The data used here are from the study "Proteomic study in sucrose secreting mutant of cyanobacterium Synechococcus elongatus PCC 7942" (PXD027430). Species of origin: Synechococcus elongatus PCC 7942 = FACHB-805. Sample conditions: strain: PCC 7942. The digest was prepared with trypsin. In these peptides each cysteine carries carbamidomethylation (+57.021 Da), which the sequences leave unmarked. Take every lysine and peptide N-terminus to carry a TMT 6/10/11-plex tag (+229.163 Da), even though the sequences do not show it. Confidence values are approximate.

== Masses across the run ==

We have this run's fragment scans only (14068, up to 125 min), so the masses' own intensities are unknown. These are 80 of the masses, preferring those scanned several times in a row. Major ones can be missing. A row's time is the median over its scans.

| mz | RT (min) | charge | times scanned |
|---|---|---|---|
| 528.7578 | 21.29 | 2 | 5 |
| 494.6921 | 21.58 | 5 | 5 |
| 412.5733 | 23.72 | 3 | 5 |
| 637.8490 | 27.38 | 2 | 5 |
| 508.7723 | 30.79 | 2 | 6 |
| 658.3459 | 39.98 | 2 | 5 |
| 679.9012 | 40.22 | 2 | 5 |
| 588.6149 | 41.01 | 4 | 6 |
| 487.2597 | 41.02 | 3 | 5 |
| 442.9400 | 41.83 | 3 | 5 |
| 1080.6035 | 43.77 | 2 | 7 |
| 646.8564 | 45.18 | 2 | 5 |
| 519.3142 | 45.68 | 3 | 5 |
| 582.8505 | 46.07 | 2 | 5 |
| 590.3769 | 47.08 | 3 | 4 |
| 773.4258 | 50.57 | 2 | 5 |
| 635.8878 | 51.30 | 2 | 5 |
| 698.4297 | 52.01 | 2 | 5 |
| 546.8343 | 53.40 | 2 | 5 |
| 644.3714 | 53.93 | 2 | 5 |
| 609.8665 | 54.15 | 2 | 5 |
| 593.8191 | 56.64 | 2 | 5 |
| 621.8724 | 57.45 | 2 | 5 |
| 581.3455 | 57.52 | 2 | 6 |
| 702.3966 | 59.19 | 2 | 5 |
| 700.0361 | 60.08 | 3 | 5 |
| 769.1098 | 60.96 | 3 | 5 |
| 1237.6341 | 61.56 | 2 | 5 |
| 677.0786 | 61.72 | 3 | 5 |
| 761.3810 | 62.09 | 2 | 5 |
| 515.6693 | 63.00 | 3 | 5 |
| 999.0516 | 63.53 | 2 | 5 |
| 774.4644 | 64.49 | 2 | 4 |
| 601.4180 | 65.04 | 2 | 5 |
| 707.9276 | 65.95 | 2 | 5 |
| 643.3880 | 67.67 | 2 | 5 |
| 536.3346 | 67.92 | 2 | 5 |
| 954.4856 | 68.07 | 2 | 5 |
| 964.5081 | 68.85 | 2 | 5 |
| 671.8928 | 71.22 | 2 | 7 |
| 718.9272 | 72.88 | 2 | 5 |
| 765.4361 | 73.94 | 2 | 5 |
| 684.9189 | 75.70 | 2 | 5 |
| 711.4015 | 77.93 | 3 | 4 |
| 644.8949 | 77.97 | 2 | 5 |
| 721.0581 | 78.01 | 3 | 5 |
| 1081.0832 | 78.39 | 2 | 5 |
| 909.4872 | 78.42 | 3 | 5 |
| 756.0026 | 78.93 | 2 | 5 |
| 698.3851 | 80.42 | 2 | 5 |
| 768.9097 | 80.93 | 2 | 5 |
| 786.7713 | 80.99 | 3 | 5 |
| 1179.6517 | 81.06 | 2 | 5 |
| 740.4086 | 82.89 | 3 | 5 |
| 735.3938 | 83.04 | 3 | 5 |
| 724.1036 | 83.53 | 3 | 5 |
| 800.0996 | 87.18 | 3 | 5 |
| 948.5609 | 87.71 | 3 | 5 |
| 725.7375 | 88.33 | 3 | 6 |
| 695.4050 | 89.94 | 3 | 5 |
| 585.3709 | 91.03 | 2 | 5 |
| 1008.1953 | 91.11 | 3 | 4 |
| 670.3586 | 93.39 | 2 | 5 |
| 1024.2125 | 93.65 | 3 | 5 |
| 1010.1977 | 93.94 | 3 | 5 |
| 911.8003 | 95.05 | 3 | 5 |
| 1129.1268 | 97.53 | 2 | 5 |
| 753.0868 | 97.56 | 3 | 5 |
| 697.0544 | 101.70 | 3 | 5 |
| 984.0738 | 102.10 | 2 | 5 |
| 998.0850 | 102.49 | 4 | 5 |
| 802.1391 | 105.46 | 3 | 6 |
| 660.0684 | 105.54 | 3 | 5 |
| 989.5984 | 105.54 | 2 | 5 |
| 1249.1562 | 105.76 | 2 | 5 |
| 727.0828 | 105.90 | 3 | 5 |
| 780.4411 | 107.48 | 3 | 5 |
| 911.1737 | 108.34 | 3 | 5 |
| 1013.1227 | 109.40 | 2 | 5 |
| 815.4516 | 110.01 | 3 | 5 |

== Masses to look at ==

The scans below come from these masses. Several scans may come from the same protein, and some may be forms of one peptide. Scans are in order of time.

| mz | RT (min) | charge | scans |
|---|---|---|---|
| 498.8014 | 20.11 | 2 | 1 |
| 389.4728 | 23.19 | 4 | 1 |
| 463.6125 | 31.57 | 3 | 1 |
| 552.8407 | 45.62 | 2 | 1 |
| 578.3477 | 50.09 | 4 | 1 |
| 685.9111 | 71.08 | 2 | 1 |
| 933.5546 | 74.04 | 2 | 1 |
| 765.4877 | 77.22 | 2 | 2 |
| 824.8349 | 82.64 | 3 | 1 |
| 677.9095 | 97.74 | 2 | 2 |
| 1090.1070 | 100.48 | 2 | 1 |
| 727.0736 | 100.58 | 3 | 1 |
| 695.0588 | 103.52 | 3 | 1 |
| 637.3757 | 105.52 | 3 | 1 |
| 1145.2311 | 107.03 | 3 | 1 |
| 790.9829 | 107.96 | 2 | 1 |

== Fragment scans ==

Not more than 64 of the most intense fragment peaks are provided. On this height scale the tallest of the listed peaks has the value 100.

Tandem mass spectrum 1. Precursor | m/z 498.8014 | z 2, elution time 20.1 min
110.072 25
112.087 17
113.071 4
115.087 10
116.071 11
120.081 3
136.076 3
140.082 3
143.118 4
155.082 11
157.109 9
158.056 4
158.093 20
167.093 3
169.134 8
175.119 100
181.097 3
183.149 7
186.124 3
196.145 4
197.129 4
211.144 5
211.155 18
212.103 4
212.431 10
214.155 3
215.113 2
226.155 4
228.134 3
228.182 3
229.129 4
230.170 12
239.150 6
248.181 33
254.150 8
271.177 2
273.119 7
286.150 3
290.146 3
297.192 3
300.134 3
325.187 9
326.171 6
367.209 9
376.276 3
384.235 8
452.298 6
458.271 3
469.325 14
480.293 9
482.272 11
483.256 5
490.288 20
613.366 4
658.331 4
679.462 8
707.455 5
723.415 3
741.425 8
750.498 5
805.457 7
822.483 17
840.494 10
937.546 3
Suggested sequence: not identified

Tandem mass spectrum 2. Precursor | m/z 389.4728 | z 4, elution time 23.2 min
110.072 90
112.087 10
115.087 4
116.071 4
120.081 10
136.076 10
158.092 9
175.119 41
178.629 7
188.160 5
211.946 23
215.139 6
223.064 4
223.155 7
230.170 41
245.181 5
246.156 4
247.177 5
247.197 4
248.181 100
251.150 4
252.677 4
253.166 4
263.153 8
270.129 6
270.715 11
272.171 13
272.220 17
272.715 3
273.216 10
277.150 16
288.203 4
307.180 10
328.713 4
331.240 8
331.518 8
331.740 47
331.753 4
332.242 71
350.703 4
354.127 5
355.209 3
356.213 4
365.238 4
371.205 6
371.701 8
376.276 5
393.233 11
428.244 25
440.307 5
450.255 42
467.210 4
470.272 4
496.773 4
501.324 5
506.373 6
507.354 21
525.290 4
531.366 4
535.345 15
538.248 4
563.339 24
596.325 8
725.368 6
Suggested sequence: YGLHLEANRPR - 0.99
Source protein: Endonuclease MutS2 (mutS2, Q31QM6)
Fragment assignments:
y1 175.119
y2 272.171
y5++ 307.180
y6++ 371.701
y7++ 428.244
y8++ 496.773
y8+++ 331.518
b1 393.233
b2 450.255
b3 563.339
b4++ 350.703
y1-NH3 158.092
y4-NH3 525.290
y5-NH3 596.325
y6-NH3 725.368
a1 365.238
a3 535.345
Imm-H 110.072
Imm-R-NH3 112.087
Imm-Y 136.076
whole tag 230.170

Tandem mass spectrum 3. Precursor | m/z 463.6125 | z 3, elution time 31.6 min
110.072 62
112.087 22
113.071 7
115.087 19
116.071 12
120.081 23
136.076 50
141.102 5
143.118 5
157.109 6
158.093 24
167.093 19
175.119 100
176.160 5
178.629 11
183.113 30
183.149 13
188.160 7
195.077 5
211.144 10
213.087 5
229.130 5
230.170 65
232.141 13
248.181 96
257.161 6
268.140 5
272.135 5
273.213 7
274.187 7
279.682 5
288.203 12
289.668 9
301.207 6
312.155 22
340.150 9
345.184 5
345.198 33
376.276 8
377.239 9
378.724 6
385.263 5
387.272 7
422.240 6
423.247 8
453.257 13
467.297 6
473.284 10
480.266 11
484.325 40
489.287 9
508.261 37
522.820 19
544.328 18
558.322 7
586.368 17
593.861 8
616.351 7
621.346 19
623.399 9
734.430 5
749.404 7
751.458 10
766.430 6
Suggested sequence: DYLQRPIVR - 0.99
Source protein: Nuclease SbcCD subunit D (Synpcc7942_1252, Q31NT7)
Fragment assignments:
y1 175.119
y2 274.187
y3 387.272
y4 484.325
y8++ 522.820
b1 345.198
b2 508.261
b3 621.346
b4 749.404
b5++ 453.257
b7++ 558.322
y1-H2O 157.109
y1-NH3 158.093
y2-NH3 257.161
y4-NH3 467.297
y5-NH3 623.399
y6-NH3 751.458
a2 480.266
Imm-R-NH3 112.087
Imm-Y 136.076
whole tag 230.170

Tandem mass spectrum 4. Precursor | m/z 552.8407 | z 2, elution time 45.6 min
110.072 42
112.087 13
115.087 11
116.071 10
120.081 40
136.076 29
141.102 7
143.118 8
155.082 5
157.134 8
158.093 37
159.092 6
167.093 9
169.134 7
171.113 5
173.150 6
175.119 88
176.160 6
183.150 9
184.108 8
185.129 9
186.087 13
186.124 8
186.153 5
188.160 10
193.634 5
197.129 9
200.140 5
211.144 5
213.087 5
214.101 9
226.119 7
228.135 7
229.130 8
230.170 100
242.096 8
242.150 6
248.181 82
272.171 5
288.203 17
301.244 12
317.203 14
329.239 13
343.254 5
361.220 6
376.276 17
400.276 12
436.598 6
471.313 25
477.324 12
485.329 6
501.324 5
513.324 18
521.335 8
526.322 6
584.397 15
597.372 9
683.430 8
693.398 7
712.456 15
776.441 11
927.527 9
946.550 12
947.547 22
Suggested sequence: VAAIQFAR - 0.99
Source protein: CTP synthase (pyrG, Q54775)
Fragment assignments:
y1 175.119
y7 776.441
b1 329.239
b2 400.276
b3 471.313
b4 584.397
b5 712.456
y1-NH3 158.093
y2-NH3 229.130
a1 301.244
Imm-R-NH3 112.087
Imm-F 120.081
whole tag 230.170

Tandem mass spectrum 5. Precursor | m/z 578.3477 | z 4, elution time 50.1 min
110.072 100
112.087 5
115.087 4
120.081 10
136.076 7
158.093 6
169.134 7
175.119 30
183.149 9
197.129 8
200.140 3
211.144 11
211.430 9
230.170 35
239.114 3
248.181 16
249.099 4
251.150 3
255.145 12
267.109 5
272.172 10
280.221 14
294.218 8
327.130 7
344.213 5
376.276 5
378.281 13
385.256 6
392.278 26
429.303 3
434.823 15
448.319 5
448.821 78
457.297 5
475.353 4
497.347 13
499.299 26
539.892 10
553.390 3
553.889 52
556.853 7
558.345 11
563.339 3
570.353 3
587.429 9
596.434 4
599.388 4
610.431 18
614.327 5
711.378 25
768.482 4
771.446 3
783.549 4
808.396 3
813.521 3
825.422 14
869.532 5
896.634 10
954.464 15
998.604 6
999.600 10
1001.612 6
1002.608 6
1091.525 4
Suggested sequence: KPVIPLLHENPDNLPR - 0.99
Source protein: DUF4062 domain-containing protein (Synpcc7942_0873, Q31PW6)
Fragment assignments:
y1 175.119
y2 272.172
y3 385.256
y4 499.299
y5 614.327
y6 711.378
y7 825.422
y8 954.464
y9 1091.525
b1 587.429
b1++ 294.218
b3 783.549
b3++ 392.278
b4 896.634
b4++ 448.821
b5++ 497.347
b6++ 553.889
b7++ 610.431
y1-NH3 158.093
y2-NH3 255.145
y7-NH3 808.396
int(PV-CO) 169.134
int(IP-CO) 183.149
int(PV) 197.129
int(IP) 211.144
int(HE-CO) 239.114
int(HE-H2O) 249.099
int(LH) 251.150
int(HE) 267.109
int(NPD) 327.130
Imm-H 110.072
Imm-R-NH3 112.087
whole tag 230.170

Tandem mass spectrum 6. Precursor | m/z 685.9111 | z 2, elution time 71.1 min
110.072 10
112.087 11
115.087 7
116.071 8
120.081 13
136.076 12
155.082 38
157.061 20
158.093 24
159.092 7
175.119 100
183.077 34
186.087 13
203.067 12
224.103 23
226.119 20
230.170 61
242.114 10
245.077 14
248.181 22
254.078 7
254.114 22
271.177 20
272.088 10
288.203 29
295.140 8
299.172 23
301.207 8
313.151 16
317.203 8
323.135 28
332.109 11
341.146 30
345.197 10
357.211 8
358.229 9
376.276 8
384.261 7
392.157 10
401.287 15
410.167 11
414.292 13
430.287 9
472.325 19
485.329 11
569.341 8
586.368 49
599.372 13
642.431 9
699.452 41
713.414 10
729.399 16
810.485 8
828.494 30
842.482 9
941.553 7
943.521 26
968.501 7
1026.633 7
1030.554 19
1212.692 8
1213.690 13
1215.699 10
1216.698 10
Suggested sequence: DLGVDLVVVGR - 0.99
Source protein: Universal stress protein (Synpcc7942_1302, Q31NN7)
Fragment assignments:
y1 175.119
y6 642.431
y10 1026.633
b1 345.197
b5 729.399
b6 842.482
b7 941.553
y1-NH3 158.093
a1 317.203
a2 430.287
Imm-R-NH3 112.087
whole tag 230.170

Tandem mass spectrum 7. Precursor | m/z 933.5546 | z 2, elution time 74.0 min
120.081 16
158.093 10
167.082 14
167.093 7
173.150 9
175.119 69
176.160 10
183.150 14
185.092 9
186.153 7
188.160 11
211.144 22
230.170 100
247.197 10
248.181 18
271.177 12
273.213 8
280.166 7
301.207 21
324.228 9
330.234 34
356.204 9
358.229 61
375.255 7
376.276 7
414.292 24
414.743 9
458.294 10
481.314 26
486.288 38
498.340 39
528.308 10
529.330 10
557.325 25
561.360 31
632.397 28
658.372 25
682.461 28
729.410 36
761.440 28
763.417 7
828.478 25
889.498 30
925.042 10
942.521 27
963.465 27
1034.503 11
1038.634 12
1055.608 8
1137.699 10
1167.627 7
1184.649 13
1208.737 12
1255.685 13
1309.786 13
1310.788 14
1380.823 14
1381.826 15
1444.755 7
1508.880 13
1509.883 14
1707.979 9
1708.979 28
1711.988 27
Suggested sequence: QQATAVNIEAIPLLR - 0.99
Source protein: Universal stress protein (Synpcc7942_1302, Q31NN7)
Fragment assignments:
y1 175.119
y4 498.340
y6 682.461
y9 1038.634
y10 1137.699
y11 1208.737
y12 1309.786
y13 1380.823
y14 1508.880
b1 358.229
b2 486.288
b3 557.325
b4 658.372
b5 729.410
b6 828.478
b7 942.521
b8 1055.608
b9 1184.649
b10 1255.685
y1-NH3 158.093
y2-NH3 271.177
y4-NH3 481.314
b9-NH3 1167.627
a1 330.234
a2 458.294
a3 529.330
precursor-NH3++ 925.042
int(IP-CO) 183.150
int(IP) 211.144
int(IPL) 324.228
whole tag 230.170
y12 iso1 1310.788
y13 iso1 1381.826
y14 iso1 1509.883

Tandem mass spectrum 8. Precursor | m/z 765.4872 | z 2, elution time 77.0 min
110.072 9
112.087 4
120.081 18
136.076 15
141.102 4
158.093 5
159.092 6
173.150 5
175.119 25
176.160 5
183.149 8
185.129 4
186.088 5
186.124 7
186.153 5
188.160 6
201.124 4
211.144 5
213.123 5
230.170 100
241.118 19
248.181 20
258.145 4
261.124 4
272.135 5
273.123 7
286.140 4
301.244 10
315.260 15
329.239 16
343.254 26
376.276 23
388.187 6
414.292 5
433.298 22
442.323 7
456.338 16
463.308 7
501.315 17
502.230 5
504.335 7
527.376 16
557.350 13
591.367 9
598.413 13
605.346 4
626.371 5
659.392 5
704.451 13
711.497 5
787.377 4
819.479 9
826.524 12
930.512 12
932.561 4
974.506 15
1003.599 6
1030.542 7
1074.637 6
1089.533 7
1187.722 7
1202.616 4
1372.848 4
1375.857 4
Suggested sequence: ILAAIDLSAGK - 0.99
Source protein: Universal stress protein (Synpcc7942_1302, Q31NN7)
Fragment assignments:
y1 376.276
y2 433.298
y3 504.335
y4 591.367
y5 704.451
y6 819.479
y7 932.561
y8 1003.599
y9 1074.637
y10 1187.722
b1 343.254
b2 456.338
b3 527.376
b4 598.413
b5 711.497
b6 826.524
a1 315.260
whole tag 230.170

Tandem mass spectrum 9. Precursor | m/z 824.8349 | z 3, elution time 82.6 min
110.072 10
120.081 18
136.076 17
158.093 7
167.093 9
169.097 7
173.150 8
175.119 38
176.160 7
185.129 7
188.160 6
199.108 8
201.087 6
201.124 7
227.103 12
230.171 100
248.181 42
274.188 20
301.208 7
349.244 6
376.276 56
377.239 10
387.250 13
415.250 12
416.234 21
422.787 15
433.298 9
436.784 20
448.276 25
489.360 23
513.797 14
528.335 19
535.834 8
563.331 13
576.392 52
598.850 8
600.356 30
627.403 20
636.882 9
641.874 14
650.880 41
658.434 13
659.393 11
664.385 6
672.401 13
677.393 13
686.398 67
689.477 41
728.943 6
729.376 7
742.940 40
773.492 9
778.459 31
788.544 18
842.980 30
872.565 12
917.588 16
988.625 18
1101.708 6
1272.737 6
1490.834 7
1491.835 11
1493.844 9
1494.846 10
Suggested sequence: ADKVPTETALAEVLSLK - 0.99
Source protein: DUF4062 domain-containing protein (Synpcc7942_0873, Q31PW6)
Fragment assignments:
y1 376.276
y2 489.360
y3 576.392
y4 689.477
y5 788.544
y6 917.588
y7 988.625
y8 1101.708
b1 301.208
b2 416.234
b3 773.492
b3++ 387.250
b4 872.565
b4++ 436.784
b6++ 535.834
b7++ 600.356
b8++ 650.880
b9++ 686.398
b10++ 742.940
b11++ 778.459
b12++ 842.980
b8-H2O++ 641.874
b9-H2O++ 677.393
int(AL) 185.129
int(PT) 199.108
int(AE) 201.087
int(LS) 201.124
whole tag 230.171

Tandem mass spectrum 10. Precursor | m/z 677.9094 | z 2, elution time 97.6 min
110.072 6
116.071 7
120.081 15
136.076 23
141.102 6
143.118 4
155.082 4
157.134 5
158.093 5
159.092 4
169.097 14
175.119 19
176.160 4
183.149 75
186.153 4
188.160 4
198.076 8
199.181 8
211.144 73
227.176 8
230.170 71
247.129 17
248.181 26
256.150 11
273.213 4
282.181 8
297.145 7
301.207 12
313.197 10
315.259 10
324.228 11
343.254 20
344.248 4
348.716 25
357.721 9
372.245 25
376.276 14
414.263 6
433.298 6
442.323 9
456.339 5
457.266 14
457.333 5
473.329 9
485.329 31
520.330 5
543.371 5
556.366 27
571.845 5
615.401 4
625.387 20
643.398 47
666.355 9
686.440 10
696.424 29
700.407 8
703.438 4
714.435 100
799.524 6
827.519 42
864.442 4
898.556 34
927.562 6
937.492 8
Suggested sequence: AAIASAIAPLLD - 0.99
Source protein: Uncharacterized protein (Synpcc7942_0519, Q31QW8)
Fragment assignments:
y2 247.129
y4 457.266
b1 301.207
b2 372.245
b3 485.329
b4 556.366
b5 643.398
b6 714.435
b7 827.519
b8 898.556
b5-H2O 625.387
b6-H2O 696.424
a1 273.213
a2 344.248
a3 457.333
a5 615.401
a6 686.440
a7 799.524
int(IAP) 282.181
int(PLL) 324.228
whole tag 230.170

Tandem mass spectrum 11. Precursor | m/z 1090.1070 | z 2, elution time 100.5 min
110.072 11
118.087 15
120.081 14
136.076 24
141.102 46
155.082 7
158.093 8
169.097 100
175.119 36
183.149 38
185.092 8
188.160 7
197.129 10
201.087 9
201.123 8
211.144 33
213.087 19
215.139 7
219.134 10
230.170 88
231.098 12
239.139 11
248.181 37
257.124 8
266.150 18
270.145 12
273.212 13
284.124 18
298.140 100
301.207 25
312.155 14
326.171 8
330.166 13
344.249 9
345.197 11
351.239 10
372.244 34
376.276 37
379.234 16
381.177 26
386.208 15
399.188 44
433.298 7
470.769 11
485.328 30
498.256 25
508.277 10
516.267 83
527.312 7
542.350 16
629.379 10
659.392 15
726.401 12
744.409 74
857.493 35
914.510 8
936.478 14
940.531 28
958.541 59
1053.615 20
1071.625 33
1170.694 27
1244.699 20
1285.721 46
Suggested sequence: AALGSDLTLVDPAPLPAETV - 0.99
Source protein: CTP synthase (pyrG, Q54775)
Fragment assignments:
y1 118.087
y2 219.134
y5 516.267
y7 726.401
b1 301.207
b2 372.244
b3 485.328
b4 542.350
b5 629.379
b6 744.409
b7 857.493
b8 958.541
b9 1071.625
b10 1170.694
b11 1285.721
y2-H2O 201.123
y3-H2O 330.166
y5-H2O 498.256
b8-H2O 940.531
b9-H2O 1053.615
a1 273.212
a2 344.249
int(PAP) 266.150
int(DPA) 284.124
int(PAE) 298.140
int(VDP) 312.155
int(PAPL) 379.234
int(DPAP) 381.177
int(PAET) 399.188
int(PLPAE) 508.277
whole tag 230.170

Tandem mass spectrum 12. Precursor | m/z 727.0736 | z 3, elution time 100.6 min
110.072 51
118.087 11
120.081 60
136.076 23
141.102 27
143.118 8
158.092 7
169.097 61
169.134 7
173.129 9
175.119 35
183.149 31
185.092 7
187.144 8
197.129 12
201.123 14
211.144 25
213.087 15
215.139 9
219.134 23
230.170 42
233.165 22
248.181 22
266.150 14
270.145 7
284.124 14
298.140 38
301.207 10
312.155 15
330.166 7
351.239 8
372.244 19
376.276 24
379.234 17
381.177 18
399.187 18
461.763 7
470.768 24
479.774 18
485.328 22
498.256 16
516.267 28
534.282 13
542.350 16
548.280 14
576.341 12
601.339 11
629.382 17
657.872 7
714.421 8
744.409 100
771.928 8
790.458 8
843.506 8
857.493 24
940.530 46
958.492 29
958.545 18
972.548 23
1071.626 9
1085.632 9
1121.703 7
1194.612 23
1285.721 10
Same neutral mass as scan 11, at another charge and at about the same time. Recurring here: scan 11's b6, b7, b8, b9, b11, y1, y2 and y5.
Suggested sequence: AALGSDLTLVDPAPLPAETV - 0.99
Source protein: CTP synthase (pyrG, Q54775)
Fragment assignments:
y1 118.087
y2 219.134
y5 516.267
b1 301.207
b2 372.244
b3 485.328
b4 542.350
b5 629.382
b6 744.409
b7 857.493
b8 958.545
b9 1071.626
b11 1285.721
y2-H2O 201.123
y3-H2O 330.166
y5-H2O 498.256
b8-H2O 940.530
int(PAP) 266.150
int(DPA) 284.124
int(PAE) 298.140
int(VDP) 312.155
int(PAPL) 379.234
int(DPAP) 381.177
int(PAET) 399.187
whole tag 230.170
Likely co-fragmented peptide: EIELEDHIENTGVALIR, charge 3, m/z 727.40; its peaks: y1 175.119, b3 601.339, b4 714.421, y8 843.506, b6 958.492, y9 972.548, y10 1085.632

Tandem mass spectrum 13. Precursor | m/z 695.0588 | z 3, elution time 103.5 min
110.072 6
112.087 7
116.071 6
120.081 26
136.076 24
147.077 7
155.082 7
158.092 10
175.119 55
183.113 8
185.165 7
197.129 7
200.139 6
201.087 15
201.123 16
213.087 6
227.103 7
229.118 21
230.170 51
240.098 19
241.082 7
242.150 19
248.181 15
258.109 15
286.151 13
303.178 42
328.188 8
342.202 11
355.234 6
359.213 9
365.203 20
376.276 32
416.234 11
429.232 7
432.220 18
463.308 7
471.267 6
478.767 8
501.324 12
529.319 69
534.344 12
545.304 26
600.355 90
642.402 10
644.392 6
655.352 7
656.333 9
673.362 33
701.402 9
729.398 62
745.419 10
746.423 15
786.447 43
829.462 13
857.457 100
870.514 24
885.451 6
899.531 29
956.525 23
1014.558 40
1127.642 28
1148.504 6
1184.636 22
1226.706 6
Suggested sequence: EGLAEQVLDILQLEQR - 0.99
Source protein: CTP synthase (pyrG, Q54775)
Fragment assignments:
y1 175.119
y2 303.178
y3 432.220
y4 545.304
y5 673.362
y6 786.447
y7 899.531
y8 1014.558
y9 1127.642
y10 1226.706
b1 359.213
b2 416.234
b3 529.319
b4 600.355
b5 729.398
b6 857.457
b7 956.525
b9 1184.636
y1-NH3 158.092
y2-NH3 286.151
y5-H2O 655.352
y5-NH3 656.333
a3 501.324
a5 701.402
a6 829.462
int(AE) 201.087
int(LD-CO) 201.123
int(LD) 229.118
int(EQ-H2O) 240.098
int(LQ) 242.150
int(EQ) 258.109
int(VLD) 328.188
int(LDI) 342.202
int(ILQ) 355.234
Imm-R-NH3 112.087
whole tag 230.170

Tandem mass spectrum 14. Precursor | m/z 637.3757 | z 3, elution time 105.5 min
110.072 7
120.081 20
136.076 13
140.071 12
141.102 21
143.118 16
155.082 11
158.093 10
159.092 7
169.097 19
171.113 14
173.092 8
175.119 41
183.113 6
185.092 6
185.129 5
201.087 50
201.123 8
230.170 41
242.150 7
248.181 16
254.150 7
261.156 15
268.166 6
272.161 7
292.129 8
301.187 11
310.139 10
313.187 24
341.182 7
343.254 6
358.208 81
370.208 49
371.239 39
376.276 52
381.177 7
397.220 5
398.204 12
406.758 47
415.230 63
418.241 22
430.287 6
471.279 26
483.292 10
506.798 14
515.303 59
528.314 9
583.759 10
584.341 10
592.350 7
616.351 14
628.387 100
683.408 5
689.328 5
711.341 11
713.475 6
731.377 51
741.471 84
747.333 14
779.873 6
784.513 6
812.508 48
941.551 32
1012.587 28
Suggested sequence: GVIELNNQLRQLQR - 0.85
Source protein: Endonuclease MutS2 (mutS2, Q31QM6)
Fragment assignments:
y1 175.119
y7 941.551
y7++ 471.279
y8++ 528.314
b4 628.387
b5 741.471
y1-NH3 158.093
y5-NH3 683.408
a5 713.475
int(QLQ) 370.208
whole tag 230.170

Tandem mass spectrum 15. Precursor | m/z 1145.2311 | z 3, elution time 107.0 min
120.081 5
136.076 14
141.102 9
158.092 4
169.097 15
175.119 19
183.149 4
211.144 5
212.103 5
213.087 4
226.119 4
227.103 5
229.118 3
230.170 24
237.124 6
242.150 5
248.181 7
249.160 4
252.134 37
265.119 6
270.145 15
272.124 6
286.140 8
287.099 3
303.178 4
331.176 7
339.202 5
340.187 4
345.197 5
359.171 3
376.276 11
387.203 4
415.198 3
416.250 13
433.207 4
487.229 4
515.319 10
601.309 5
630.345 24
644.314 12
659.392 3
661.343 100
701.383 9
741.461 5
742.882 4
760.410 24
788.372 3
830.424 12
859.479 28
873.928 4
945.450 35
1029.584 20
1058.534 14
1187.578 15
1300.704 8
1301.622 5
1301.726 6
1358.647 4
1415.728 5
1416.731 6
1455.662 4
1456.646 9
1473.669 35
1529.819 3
Suggested sequence: WVDAEDLENGDPATYLDGVDGIVVPGGFGAR - 0.99
Source protein: CTP synthase (pyrG, Q54775)
Fragment assignments:
y1 175.119
y3 303.178
y7 661.343
y7++ 331.176
y8 760.410
y9 859.479
y11 1029.584
y14 1300.704
y15 1415.728
b1 416.250
b2 515.319
b3 630.345
b4 701.383
b5 830.424
b6 945.450
b7 1058.534
b8 1187.578
b9 1301.622
b10 1358.647
b11 1473.669
y1-NH3 158.092
y7-NH3 644.314
b11-H2O 1455.662
b11-NH3 1456.646
int(PA-CO) 141.102
int(PA) 169.097
int(PGG) 212.103
int(DP) 213.087
int(DL) 229.118
int(TY-CO) 237.124
int(PAT-H2O) 252.134
int(TY) 265.119
int(PAT) 270.145
int(DGV) 272.124
int(VDA) 286.140
int(NGD) 287.099
int(PGGF) 359.171
int(PATY) 433.207
int(PGGFGA) 487.229
Imm-F 120.081
Imm-Y 136.076
whole tag 230.170
y15 iso1 1416.731

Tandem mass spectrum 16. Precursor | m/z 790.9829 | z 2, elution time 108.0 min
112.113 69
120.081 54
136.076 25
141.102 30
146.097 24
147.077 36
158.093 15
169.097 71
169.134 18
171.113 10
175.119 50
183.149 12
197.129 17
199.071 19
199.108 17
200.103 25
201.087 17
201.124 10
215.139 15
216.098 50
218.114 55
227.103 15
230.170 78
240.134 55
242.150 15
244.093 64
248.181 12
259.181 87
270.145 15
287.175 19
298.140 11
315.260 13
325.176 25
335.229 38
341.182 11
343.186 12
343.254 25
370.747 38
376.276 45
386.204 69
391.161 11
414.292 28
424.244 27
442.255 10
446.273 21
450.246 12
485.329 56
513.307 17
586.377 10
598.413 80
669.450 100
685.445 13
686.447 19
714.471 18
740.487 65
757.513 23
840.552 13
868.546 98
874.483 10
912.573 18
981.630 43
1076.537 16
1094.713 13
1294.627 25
Suggested sequence: LAAIAAQLLTPAAQ - 0.99
Source protein: Lipid-A-disaccharide synthase (Synpcc7942_1378, Q31NG1)
Fragment assignments:
y1 147.077
y2 218.114
y4 386.204
b1 343.254
b2 414.292
b3 485.329
b4 598.413
b5 669.450
b6 740.487
b7 868.546
b8 981.630
b9 1094.713
y2-H2O 200.103
y2-NH3 201.087
a1 315.260
a7 840.552
int(PAA) 240.134
int(TPA) 270.145
int(TPAA) 341.182
whole tag 230.170

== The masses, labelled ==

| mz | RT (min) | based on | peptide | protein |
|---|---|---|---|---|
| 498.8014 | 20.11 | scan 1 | not assigned | - |
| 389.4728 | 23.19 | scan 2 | YGLHLEANRPR | mutS2 |
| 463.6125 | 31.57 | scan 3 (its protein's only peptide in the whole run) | DYLQRPIVR | Nuclease SbcCD subunit D (Q31NT7) (rests on one peptide) |
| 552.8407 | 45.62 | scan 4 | VAAIQFAR | pyrG |
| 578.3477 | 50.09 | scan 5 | KPVIPLLHENPDNLPR | DUF4062 domain-containing protein (Q31PW6) |
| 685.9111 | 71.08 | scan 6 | DLGVDLVVVGR | Universal stress protein (Q31NN7) |
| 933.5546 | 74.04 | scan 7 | QQATAVNIEAIPLLR | Universal stress protein (Q31NN7) |
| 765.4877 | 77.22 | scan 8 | ILAAIDLSAGK | Universal stress protein (Q31NN7) |
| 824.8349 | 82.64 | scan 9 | ADKVPTETALAEVLSLK | DUF4062 domain-containing protein (Q31PW6) |
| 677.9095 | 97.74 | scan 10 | AAIASAIAPLLD | Uncharacterized protein (Q31QW8) |
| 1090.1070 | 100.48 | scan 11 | AALGSDLTLVDPAPLPAETV | pyrG |
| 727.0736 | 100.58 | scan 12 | AALGSDLTLVDPAPLPAETV | pyrG |
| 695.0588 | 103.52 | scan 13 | EGLAEQVLDILQLEQR | pyrG |
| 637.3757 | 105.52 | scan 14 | GVIELNNQLRQLQR | mutS2 |
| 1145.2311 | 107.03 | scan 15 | WVDAEDLENGDPATYLDGVDGIVVPGGFGAR | pyrG |
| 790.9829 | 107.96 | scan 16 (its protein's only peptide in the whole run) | LAAIAAQLLTPAAQ | Lipid-A-disaccharide synthase (Q31NG1) (rests on one peptide) |

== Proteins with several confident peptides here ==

- Scans 2 and 14: 2 peptides of Endonuclease MutS2 (mutS2, Q31QM6). These scans cover residues 230-243 and 286-296 of its 796 residues.
- Scans 4, 11, 12, 13 and 15: 4 peptides of CTP synthase (pyrG, Q54775). These scans cover residues 255-270, 328-358, 364-371 and 527-546 of its 546 residues.
- Scans 5 and 9: 2 peptides of DUF4062 domain-containing protein (Synpcc7942_0873, Q31PW6). These scans cover residues 92-107 and 165-181 of its 362 residues.
- Scans 6, 7 and 8: 3 peptides of Universal stress protein (Synpcc7942_1302, Q31NN7). These scans cover residues 6-16, 87-101 and 115-125 of its 158 residues.